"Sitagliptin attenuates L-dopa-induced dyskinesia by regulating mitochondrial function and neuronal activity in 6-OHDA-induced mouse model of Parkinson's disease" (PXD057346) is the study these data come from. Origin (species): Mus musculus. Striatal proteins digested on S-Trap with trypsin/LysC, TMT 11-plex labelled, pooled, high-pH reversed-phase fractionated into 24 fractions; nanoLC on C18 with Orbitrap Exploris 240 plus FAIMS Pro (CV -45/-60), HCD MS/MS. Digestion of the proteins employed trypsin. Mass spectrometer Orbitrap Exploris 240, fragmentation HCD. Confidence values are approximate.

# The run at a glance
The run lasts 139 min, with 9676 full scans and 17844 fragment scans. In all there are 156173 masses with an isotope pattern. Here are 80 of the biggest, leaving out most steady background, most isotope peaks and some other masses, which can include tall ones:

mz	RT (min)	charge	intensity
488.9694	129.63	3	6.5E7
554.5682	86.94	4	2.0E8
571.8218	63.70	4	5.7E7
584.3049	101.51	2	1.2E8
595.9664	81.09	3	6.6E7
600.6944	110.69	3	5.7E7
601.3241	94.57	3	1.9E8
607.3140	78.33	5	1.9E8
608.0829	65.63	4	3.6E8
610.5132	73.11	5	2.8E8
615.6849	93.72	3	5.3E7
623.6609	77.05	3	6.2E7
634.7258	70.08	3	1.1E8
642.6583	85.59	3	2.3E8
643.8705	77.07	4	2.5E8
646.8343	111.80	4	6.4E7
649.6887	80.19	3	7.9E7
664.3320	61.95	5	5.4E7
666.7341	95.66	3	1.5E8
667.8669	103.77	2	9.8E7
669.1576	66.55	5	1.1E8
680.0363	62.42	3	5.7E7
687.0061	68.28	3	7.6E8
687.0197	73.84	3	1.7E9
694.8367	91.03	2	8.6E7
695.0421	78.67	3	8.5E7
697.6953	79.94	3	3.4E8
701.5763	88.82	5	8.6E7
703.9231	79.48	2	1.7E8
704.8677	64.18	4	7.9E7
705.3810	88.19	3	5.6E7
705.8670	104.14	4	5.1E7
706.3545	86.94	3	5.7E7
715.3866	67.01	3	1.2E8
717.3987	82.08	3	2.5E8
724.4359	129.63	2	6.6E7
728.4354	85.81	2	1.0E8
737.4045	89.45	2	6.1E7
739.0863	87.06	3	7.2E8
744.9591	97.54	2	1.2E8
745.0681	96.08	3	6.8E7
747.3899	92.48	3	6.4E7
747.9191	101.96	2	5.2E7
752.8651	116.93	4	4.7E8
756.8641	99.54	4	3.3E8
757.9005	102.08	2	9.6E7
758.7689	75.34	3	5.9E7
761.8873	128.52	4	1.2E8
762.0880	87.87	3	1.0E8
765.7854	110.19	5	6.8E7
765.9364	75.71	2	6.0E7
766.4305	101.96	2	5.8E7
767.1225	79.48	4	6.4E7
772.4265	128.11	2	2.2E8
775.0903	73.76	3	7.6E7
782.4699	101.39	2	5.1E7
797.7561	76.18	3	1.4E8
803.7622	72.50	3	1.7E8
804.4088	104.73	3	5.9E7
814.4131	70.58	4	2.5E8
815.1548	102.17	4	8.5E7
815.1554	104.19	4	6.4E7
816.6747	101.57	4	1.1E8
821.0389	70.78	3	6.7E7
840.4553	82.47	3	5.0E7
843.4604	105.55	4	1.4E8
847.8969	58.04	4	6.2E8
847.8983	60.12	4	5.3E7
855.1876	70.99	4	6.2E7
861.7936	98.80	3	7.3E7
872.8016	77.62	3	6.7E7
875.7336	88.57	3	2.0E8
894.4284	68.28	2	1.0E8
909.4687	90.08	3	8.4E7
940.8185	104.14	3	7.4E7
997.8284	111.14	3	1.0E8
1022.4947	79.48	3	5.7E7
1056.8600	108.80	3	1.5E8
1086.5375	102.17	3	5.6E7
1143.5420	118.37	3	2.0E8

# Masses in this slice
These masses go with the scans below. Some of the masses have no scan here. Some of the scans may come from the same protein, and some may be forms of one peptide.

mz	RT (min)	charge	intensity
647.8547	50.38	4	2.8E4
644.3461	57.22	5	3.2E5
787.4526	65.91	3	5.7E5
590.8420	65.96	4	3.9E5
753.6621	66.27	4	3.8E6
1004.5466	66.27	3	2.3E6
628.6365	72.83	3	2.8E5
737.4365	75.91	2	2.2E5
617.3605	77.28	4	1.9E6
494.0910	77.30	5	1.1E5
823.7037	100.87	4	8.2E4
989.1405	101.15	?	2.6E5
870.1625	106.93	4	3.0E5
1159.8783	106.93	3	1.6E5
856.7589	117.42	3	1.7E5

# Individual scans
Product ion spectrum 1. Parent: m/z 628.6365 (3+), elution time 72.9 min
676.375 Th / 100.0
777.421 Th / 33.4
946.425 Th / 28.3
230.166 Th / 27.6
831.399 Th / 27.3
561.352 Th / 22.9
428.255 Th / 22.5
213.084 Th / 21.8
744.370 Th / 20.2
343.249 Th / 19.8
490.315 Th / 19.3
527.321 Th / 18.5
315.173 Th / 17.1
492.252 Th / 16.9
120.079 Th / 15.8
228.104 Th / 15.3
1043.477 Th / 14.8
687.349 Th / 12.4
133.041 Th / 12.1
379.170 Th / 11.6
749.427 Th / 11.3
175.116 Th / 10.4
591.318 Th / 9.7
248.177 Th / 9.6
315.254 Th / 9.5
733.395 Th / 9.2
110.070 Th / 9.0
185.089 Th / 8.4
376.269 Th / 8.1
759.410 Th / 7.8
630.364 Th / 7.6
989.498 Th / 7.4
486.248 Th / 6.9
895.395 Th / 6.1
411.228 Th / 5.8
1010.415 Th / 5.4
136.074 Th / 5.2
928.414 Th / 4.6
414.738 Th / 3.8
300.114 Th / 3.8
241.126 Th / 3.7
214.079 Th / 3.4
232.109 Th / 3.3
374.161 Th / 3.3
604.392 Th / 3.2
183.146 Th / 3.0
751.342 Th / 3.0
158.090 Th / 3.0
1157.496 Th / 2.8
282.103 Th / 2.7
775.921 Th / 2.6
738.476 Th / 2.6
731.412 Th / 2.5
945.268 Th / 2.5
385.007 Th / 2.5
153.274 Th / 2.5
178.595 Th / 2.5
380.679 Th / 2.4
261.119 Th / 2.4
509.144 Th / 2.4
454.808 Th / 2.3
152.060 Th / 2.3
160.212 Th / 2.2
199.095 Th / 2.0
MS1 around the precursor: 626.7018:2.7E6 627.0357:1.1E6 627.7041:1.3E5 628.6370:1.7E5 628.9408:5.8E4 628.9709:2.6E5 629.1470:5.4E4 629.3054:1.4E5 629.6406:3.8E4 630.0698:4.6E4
Putative IDs:
1. [TMT6plex]-IFAN[Deamidated]TPDSGC[Carbamidomethyl]VLGM[Oxidation]R (prob. 99%)
Peak assignments:
mz,ion
120.079,imm. F
133.041,imm. C(cam)
158.090,y1-NH3
175.116,y1
185.089,PD-CO internal
213.084,PD internal
230.166,cleaved tag
282.103,PDS-H2O internal
300.114,PDS internal
315.173,y3-CH4SO
315.254,a1
343.249,b1
379.170,y3
428.255,y4-CH4SO
490.315,b2
492.252,y4
527.321,y5-CH4SO
561.352,b3
591.318,y5
676.375,b4
687.349,y6-CH4SO
744.370,y7-CH4SO
749.427,a5
751.342,y6
759.410,b5-H2O
777.421,b5
831.399,y8-CH4SO
895.395,y8
946.425,y9-CH4SO
989.498,b7
1010.415,y9
1043.477,y10-CH4SO

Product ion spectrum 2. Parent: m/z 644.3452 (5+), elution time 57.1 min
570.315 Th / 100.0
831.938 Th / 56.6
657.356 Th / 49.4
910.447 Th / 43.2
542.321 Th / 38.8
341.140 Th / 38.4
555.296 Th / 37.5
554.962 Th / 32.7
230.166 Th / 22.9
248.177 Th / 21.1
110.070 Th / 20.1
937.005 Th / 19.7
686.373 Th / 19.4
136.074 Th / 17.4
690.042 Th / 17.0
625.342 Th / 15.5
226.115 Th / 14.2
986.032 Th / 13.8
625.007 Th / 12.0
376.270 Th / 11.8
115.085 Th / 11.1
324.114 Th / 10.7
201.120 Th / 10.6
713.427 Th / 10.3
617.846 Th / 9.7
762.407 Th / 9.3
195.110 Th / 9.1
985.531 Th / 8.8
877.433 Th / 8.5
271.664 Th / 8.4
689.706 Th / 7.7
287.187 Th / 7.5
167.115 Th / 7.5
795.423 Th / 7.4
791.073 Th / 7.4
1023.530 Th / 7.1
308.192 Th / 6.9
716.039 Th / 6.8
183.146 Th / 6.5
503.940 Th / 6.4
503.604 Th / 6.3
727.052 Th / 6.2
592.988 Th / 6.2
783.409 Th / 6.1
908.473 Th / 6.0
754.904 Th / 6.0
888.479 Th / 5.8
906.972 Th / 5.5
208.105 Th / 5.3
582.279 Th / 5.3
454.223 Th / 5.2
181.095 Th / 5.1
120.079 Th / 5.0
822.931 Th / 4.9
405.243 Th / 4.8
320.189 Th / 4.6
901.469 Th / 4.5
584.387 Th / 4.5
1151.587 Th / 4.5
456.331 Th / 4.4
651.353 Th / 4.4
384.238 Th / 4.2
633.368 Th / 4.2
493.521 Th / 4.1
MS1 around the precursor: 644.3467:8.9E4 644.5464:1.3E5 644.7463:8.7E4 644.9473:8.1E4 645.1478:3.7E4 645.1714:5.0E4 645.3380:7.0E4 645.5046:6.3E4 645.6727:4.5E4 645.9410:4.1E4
Putative IDs:
1. [TMT6plex]-GPWPQDLQPPPLPGHHK[TMT6plex]DEQEK[TMT6plex] (prob. 99%)
Peak assignments:
mz,ion
110.070,imm. H
167.115,PP-CO internal
195.110,PP internal
226.115,PQ internal
230.166,cleaved tag
287.187,b1
308.192,PPL internal
341.140,PQD internal
376.270,y1
384.238,b2
405.243,PPPL internal
454.223,PQDL internal
503.604,y8+++
503.940,y8+++ M+1
542.321,a3
554.962,y10+++
555.296,y10+++ M+1
570.315,b3
582.279,PQDLQ internal
617.846,y6++
625.007,y12+++
625.342,y12+++ M+1
633.368,y3
657.356,y13+++
686.373,y7++
689.706,y14+++
690.042,y14+++ M+1
754.904,y8++
762.407,y4
783.409,y9++
795.423,b5
822.931,y10-H2O++
831.938,y10++
877.433,y5
888.479,y11++
901.469,PGHHK[TMT6plex]D internal
910.447,b6
937.005,y12++
985.531,y13++
986.032,y13++ M+1
1023.530,b7
1151.587,b8

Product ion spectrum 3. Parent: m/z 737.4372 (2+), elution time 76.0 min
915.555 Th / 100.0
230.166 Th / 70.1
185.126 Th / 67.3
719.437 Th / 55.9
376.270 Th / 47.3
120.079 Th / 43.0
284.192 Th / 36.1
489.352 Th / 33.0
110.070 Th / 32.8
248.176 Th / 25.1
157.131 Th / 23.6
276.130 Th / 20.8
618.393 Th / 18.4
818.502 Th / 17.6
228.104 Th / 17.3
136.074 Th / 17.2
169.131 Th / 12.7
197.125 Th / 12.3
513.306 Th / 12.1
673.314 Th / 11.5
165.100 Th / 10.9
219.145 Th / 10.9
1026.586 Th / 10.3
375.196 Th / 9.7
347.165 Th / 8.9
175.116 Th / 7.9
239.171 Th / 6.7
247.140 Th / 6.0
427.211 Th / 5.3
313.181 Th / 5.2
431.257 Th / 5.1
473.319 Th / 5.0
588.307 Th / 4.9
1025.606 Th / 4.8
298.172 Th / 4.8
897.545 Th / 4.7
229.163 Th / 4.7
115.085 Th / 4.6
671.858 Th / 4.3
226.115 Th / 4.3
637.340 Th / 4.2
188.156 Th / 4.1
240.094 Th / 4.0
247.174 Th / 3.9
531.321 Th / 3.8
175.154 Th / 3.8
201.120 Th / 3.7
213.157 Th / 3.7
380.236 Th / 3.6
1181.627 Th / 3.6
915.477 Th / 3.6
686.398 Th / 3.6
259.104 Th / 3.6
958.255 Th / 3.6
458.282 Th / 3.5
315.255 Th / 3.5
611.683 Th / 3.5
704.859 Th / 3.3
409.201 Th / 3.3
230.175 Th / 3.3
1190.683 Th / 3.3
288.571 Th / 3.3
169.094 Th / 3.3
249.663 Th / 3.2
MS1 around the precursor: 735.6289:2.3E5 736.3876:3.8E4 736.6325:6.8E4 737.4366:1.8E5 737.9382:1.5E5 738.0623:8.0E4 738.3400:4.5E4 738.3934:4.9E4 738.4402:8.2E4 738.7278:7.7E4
Putative IDs:
1. ALVFQPVTELK[TMT6plex] (prob. 99%)
Peak assignments:
mz,ion
120.079,imm. F
157.131,a2
169.131,PV-CO internal
185.126,b2
197.125,PV internal
201.120,VT internal
213.157,LV internal
219.145,VF-CO internal
226.115,QP internal
230.166,cleaved tag
247.140,VF internal
276.130,FQ internal
284.192,b3
298.172,PVT internal
375.196,VFQ internal
376.270,y1
427.211,PVTE internal
431.257,b4
458.282,y6++
489.352,y2
513.306,y7-H2O++
618.393,y3
719.437,y4
818.502,y5
897.545,y6-H2O
915.555,y6
1025.606,y7-H2O
1026.586,y7-NH3
1190.683,y8

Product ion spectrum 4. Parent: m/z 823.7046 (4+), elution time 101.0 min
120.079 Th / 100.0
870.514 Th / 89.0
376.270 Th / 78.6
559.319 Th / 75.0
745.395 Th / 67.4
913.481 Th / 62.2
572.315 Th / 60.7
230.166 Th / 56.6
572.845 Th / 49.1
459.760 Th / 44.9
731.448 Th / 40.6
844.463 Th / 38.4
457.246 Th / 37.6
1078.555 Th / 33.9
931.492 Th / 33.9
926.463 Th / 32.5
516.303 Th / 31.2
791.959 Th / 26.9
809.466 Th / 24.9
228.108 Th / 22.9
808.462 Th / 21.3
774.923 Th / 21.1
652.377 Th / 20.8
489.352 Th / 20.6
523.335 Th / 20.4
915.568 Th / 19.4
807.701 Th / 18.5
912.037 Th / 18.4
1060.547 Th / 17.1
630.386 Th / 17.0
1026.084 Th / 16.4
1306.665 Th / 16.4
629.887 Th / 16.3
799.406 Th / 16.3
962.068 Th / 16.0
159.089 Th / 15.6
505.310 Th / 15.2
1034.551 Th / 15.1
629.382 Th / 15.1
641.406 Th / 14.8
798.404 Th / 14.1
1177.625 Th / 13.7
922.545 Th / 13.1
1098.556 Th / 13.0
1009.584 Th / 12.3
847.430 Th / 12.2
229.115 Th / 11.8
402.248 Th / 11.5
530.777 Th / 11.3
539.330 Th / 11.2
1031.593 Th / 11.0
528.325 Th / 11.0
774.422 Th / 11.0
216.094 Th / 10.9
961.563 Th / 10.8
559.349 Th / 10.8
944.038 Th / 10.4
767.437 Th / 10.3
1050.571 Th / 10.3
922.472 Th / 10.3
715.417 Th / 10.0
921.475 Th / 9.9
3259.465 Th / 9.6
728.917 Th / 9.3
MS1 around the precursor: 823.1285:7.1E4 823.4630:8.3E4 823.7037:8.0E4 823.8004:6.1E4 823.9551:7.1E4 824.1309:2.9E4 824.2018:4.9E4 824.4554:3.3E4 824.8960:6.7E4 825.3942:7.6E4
Putative IDs:
1. [TMT6plex]-TIDWVSFVEVM[Oxidation]PQNQK[TMT6plex]AIGNALK[TMT6plex] (prob. 99%)
Peak assignments:
mz,ion
120.079,imm. F
159.089,imm. W
229.115,ID internal
230.166,cleaved tag
376.270,y1
489.352,y2
559.319,b3
731.448,y5
745.395,b4
807.701,precursor-CH4SO++++
844.463,b5
870.514,y12++
912.037,y13-CH4SO++
913.481,b6-H2O
915.568,y7
931.492,b6
944.038,y13++
1050.571,a7
1060.547,b7-H2O
1078.555,b7
1177.625,b8
1306.665,b9

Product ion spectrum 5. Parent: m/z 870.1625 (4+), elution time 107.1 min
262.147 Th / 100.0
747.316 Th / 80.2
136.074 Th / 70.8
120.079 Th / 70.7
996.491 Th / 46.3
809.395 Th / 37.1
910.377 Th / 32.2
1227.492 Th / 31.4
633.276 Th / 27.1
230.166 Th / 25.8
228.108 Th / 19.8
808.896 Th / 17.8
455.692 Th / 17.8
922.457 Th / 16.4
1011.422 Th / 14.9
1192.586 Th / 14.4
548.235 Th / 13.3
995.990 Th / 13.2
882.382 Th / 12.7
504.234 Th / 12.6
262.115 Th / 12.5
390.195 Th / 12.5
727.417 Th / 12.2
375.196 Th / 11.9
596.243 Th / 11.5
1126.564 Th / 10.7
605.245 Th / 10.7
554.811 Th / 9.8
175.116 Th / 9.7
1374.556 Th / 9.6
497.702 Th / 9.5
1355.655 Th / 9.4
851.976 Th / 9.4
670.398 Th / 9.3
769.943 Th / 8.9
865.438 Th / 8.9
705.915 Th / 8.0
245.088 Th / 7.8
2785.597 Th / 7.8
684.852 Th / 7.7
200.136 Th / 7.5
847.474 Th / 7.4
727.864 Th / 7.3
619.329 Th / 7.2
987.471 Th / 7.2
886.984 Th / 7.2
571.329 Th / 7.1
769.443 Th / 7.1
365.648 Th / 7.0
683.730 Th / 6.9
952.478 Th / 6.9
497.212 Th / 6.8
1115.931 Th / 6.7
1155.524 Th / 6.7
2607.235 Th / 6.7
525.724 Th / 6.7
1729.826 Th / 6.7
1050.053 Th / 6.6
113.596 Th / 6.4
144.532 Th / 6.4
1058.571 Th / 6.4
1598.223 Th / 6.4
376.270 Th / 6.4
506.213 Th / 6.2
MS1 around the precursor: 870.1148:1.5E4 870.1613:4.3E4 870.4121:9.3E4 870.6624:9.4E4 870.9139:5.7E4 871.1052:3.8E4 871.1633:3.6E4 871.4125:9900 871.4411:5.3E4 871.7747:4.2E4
Putative IDs:
1. [TMT6plex]-C[Carbamidomethyl]NENYTTDFIFNLYSEEGK[TMT6plex]GIFDSR (prob. 99%)
Peak assignments:
mz,ion
120.079,imm. F
136.074,imm. Y
175.116,y1
230.166,cleaved tag
262.115,FN internal
262.147,y2
375.196,IFN internal
390.195,b1
504.234,b2
554.811,y8++
619.329,y9++
633.276,b3
747.316,b4
808.896,y12++
865.438,y13++
882.382,a5
910.377,b5
922.457,y14++
987.471,y15-NH3++
995.990,y15++
1011.422,b6
1227.492,b8
1374.556,b9
Apparently also in the isolation window: [TMT6plex]-GNAVVGYLQC[Carbamidomethyl]FDLEGESGLVVR (3+), giving b4 571.329, b5 670.398, b6 727.417, y10 1058.571

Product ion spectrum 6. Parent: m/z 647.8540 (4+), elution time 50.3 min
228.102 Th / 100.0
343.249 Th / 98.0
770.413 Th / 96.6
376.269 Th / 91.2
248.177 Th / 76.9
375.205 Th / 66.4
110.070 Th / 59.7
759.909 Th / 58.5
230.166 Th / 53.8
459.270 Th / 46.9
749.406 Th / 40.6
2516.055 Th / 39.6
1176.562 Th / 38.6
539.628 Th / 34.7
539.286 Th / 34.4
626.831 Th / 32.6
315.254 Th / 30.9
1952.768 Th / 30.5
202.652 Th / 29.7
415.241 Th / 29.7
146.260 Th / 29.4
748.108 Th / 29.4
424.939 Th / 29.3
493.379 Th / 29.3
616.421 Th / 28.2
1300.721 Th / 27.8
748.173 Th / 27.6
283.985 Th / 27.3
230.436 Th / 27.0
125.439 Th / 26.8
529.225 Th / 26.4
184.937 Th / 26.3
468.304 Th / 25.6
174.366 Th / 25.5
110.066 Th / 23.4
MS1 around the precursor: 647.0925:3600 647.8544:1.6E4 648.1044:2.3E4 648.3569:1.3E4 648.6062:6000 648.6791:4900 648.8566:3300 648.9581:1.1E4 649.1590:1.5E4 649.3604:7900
Putative IDs: unassigned

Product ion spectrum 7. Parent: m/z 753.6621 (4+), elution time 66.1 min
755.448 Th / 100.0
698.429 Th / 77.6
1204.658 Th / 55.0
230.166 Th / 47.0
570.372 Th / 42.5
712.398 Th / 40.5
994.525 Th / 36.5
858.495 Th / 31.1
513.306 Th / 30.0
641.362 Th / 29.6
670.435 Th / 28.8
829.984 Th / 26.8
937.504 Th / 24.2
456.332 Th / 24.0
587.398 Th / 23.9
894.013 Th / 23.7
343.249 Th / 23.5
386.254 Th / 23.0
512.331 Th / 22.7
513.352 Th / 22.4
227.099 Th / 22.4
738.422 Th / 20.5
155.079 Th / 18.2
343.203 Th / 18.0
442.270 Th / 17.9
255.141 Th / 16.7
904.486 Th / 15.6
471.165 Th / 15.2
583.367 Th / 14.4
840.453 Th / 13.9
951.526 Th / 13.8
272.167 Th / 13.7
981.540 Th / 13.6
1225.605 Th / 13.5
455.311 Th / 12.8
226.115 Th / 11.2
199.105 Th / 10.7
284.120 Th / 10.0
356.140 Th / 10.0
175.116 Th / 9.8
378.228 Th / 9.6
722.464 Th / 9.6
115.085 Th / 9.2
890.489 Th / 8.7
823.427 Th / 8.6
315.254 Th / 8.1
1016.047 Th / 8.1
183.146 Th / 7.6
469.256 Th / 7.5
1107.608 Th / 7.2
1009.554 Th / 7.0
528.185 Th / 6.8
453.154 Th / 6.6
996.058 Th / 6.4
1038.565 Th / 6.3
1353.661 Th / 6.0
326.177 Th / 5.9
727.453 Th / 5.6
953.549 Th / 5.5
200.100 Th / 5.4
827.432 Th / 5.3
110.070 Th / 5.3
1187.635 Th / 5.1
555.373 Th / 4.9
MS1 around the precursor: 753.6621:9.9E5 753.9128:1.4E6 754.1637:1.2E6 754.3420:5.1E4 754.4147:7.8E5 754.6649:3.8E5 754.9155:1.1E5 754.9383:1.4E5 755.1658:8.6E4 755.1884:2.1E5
Putative IDs:
1. [TMT6plex]-LLGGQGPEEDAGPK[TMT6plex]PLGPQAQAVAPR (prob. 99%)
Peak assignments:
mz,ion
155.079,GP internal
175.116,y1
199.105,PE-CO internal
200.100,QA internal
226.115,PQ internal
227.099,PE internal
230.166,cleaved tag
255.141,y2-NH3
272.167,y2
284.120,GPE internal
315.254,a1
326.177,y3-NH3
343.203,y3
343.249,b1
356.140,PEE internal
442.270,y4
455.311,PK[TMT6plex] internal
456.332,b2
469.256,y9++
471.165,PEED internal
512.331,GPK[TMT6plex] internal
513.306,y5
513.352,b3
570.372,b4
583.367,AGPK[TMT6plex] internal
641.362,y6
670.435,a5
698.429,b5
712.398,y7
722.464,PK[TMT6plex]PLG internal
727.453,a6
738.422,b6-NH3
755.448,b6
823.427,y8-NH3
829.984,y14++
840.453,y8
858.495,y15++
894.013,y16++
904.486,b14++
937.504,y9
951.526,y17++
953.549,a8
981.540,b8
994.525,y10
1009.554,b16++
1016.047,y18++
1107.608,y11
1187.635,y12-NH3
1204.658,y12
1225.605,b10
1353.661,b12

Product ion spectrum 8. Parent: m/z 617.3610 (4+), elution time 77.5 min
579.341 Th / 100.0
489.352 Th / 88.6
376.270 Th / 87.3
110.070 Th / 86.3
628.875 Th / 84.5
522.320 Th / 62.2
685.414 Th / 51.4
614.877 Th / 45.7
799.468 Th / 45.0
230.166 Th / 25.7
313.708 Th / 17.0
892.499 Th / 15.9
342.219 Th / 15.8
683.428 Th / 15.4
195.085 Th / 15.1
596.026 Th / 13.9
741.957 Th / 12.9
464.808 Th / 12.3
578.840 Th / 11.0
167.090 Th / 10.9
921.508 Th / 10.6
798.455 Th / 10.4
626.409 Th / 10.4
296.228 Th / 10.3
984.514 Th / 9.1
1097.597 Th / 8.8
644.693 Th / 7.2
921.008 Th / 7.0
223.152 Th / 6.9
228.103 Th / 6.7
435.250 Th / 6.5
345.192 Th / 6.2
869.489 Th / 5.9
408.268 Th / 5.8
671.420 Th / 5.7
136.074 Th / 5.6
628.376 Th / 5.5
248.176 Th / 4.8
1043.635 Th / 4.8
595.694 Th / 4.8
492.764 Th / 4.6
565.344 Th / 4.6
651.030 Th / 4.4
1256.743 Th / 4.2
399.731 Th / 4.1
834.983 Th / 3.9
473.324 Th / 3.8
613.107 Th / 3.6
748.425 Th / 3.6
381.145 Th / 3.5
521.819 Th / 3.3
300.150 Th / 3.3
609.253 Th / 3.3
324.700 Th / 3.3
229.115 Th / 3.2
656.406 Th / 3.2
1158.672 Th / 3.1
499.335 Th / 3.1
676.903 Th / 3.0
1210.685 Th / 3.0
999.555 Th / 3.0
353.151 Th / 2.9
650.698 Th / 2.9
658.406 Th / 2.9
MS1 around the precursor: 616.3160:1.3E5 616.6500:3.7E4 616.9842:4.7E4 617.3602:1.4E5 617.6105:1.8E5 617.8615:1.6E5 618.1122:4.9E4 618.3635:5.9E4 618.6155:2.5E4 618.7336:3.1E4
Putative IDs:
1. [TMT6plex]-DLK[TMT6plex]LDNVLLDADGHIK[TMT6plex] (prob. 99%)
Peak assignments:
mz,ion
110.070,imm. H
167.090,GH-CO internal
195.085,GH internal
229.115,LD internal
230.166,cleaved tag
300.150,LDA internal
313.708,y3++
342.219,y4++
345.192,b1
376.270,y1
381.145,ADGH internal
399.731,y5++
408.268,b3++
435.250,y6++
464.808,b4++
489.352,y2
492.764,y7++
522.320,b5++
579.341,b6++
613.107,precursor-NH3++++
626.409,y3
628.875,b7++
676.903,b8-NH3++
683.428,y4
685.414,b8++
741.957,b9++
798.455,y5
799.468,b10++
834.983,b11++
869.489,y6
892.499,b12++
921.008,b13++
921.508,b13++ M+1
984.514,y7
1043.635,b5
1097.597,y8
1210.685,y9
1256.743,b7

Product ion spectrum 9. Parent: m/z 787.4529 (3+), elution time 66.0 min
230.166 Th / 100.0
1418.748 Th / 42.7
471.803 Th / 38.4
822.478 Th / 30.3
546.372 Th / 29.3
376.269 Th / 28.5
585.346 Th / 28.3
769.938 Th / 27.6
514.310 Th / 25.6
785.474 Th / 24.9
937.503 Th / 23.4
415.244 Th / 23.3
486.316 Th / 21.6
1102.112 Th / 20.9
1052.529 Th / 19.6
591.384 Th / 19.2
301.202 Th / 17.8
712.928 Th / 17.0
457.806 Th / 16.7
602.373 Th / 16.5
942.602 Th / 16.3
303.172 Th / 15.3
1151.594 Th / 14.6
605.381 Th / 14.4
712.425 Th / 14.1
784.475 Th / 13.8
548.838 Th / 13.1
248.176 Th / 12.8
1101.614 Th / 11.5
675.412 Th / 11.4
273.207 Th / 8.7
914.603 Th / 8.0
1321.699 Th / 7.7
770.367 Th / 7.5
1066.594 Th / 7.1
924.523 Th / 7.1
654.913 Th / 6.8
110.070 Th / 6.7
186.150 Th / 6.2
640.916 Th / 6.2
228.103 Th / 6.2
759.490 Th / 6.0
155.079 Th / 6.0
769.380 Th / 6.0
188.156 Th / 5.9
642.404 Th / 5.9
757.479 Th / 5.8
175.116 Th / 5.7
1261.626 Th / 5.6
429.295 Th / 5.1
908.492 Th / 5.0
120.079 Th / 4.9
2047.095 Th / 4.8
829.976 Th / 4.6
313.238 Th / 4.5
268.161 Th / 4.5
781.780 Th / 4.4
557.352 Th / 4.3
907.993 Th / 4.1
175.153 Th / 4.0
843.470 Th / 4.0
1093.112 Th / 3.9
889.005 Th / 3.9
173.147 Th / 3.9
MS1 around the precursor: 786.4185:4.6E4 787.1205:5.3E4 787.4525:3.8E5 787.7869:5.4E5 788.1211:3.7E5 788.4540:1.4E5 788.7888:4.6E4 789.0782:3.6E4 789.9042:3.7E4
Putative IDs:
1. [TMT6plex]-ANVAK[TMT6plex]PGLVDDFEK[Acetyl]K[TMT6plex] (prob. 90%)
Peak assignments:
mz,ion
120.079,imm. F
155.079,PG internal
230.166,cleaved tag
268.161,PGL internal
273.207,a1
301.202,b1
376.269,y1
415.244,b2
429.295,AK[TMT6plex] internal
471.803,b5++
486.316,a3
514.310,b3
546.372,y2
548.838,b7++
557.352,a4
585.346,b4
605.381,b8++
642.404,NVAK[TMT6plex] internal
654.913,b9++
675.412,y3
712.425,b10++
712.928,b10++ M+1
769.938,b11++
781.780,precursor-NH3+++
822.478,y4
843.470,b12++
907.993,b13++
908.492,b13++ M+1
914.603,a5
937.503,y5
942.602,b5
1052.529,y6
1151.594,y7
1321.699,y9
1418.748,y10

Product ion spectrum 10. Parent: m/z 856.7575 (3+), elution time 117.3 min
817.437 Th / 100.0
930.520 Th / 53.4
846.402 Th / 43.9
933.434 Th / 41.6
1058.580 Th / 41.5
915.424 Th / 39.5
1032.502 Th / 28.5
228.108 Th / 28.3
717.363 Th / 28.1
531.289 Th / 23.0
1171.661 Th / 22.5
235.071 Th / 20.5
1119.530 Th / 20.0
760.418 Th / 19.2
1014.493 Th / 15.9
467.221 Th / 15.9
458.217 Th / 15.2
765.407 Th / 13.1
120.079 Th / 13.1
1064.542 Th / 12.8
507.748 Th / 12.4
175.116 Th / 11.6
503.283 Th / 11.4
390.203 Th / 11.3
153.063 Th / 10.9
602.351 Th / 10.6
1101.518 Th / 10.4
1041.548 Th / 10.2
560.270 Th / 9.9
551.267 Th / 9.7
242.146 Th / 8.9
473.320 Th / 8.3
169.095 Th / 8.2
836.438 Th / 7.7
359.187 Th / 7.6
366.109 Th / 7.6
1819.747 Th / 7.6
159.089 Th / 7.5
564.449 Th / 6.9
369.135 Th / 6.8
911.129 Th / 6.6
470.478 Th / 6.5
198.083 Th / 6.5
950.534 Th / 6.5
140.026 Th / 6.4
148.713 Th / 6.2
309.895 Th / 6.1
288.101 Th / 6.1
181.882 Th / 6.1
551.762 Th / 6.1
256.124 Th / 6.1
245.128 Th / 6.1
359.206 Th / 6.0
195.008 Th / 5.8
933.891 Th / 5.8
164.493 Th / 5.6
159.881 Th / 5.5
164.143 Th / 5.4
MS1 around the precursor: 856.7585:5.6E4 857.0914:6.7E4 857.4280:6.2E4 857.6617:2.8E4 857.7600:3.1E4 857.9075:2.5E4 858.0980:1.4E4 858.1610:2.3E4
Putative IDs:
1. [TMT6plex]-EATWESVSMM[Oxidation]LQLGGTVIGSAR (prob. 50%)
2. [TMT6plex]-EATWESVSM[Oxidation]MLQLGGTVIGSAR (prob. 50%)
Too few site-determining ions to place the modification firmly.
Peak assignments, assuming the first:
mz,ion
159.089,imm. W
175.116,y1
242.146,LQ internal
359.206,b1
366.109,SMM[Oxidation] internal
390.203,y4
503.283,y5
531.289,b3
602.351,y6
717.363,b4
760.418,y8
817.437,y9
846.402,b5
915.424,b6-H2O
930.520,y10
933.434,b6
1014.493,b7-H2O
1032.502,b7
1041.548,y11-NH3
1058.580,y11
1101.518,b8-H2O
1119.530,b8
1171.661,y12

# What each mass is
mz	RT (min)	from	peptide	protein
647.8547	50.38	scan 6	unknown	-
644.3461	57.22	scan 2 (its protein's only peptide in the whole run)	[TMT6plex]-GPWPQDLQPPPLPGHHK[TMT6plex]DEQEK[TMT6plex]	Sptb (rests on one peptide)
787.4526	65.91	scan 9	[TMT6plex]-ANVAK[TMT6plex]PGLVDDFEK[Acetyl]K[TMT6plex]	Atp5pd
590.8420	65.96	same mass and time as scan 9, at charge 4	[TMT6plex]-ANVAK[TMT6plex]PGLVDDFEK[Acetyl]K[TMT6plex]	Atp5pd
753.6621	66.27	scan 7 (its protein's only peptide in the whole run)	[TMT6plex]-LLGGQGPEEDAGPK[TMT6plex]PLGPQAQAVAPR	Dpp6 (rests on one peptide)
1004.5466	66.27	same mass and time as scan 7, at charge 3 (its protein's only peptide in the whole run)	[TMT6plex]-LLGGQGPEEDAGPK[TMT6plex]PLGPQAQAVAPR	Dpp6 (rests on one peptide)
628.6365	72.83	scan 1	[TMT6plex]-IFAN[Deamidated]TPDSGC[Carbamidomethyl]VLGM[Oxidation]R	Pfkm
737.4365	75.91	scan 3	ALVFQPVTELK[TMT6plex]	Pfkm
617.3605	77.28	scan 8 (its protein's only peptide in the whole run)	[TMT6plex]-DLK[TMT6plex]LDNVLLDADGHIK[TMT6plex]	Prkcz (rests on one peptide)
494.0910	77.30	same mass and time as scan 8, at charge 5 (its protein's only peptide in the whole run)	[TMT6plex]-DLK[TMT6plex]LDNVLLDADGHIK[TMT6plex]	Prkcz (rests on one peptide)
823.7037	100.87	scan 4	[TMT6plex]-TIDWVSFVEVM[Oxidation]PQNQK[TMT6plex]AIGNALK[TMT6plex]	Atp5pd
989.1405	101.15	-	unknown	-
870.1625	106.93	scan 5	[TMT6plex]-C[Carbamidomethyl]NENYTTDFIFNLYSEEGK[TMT6plex]GIFDSR	Pfkm
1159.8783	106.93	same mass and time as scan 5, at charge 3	[TMT6plex]-C[Carbamidomethyl]NENYTTDFIFNLYSEEGK[TMT6plex]GIFDSR	Pfkm
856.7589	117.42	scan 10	[TMT6plex]-EATWESVSMM[Oxidation]LQLGGTVIGSAR (site uncertain)	Pfkm

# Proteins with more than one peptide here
- Scans 1, 3, 5 and 10: 4 peptides of ATP-dependent 6-phosphofructokinase, muscle type (Pfkm, P47857). These scans cover residues 67-88, 631-655, 700-714 and 717-727 of its 780 residues.
- Scans 4 and 9: 2 peptides of ATP synthase peripheral stalk subunit d, mitochondrial (Atp5pd, Q9DCX2). These scans cover residues 10-32 and 59-73 of its 161 residues.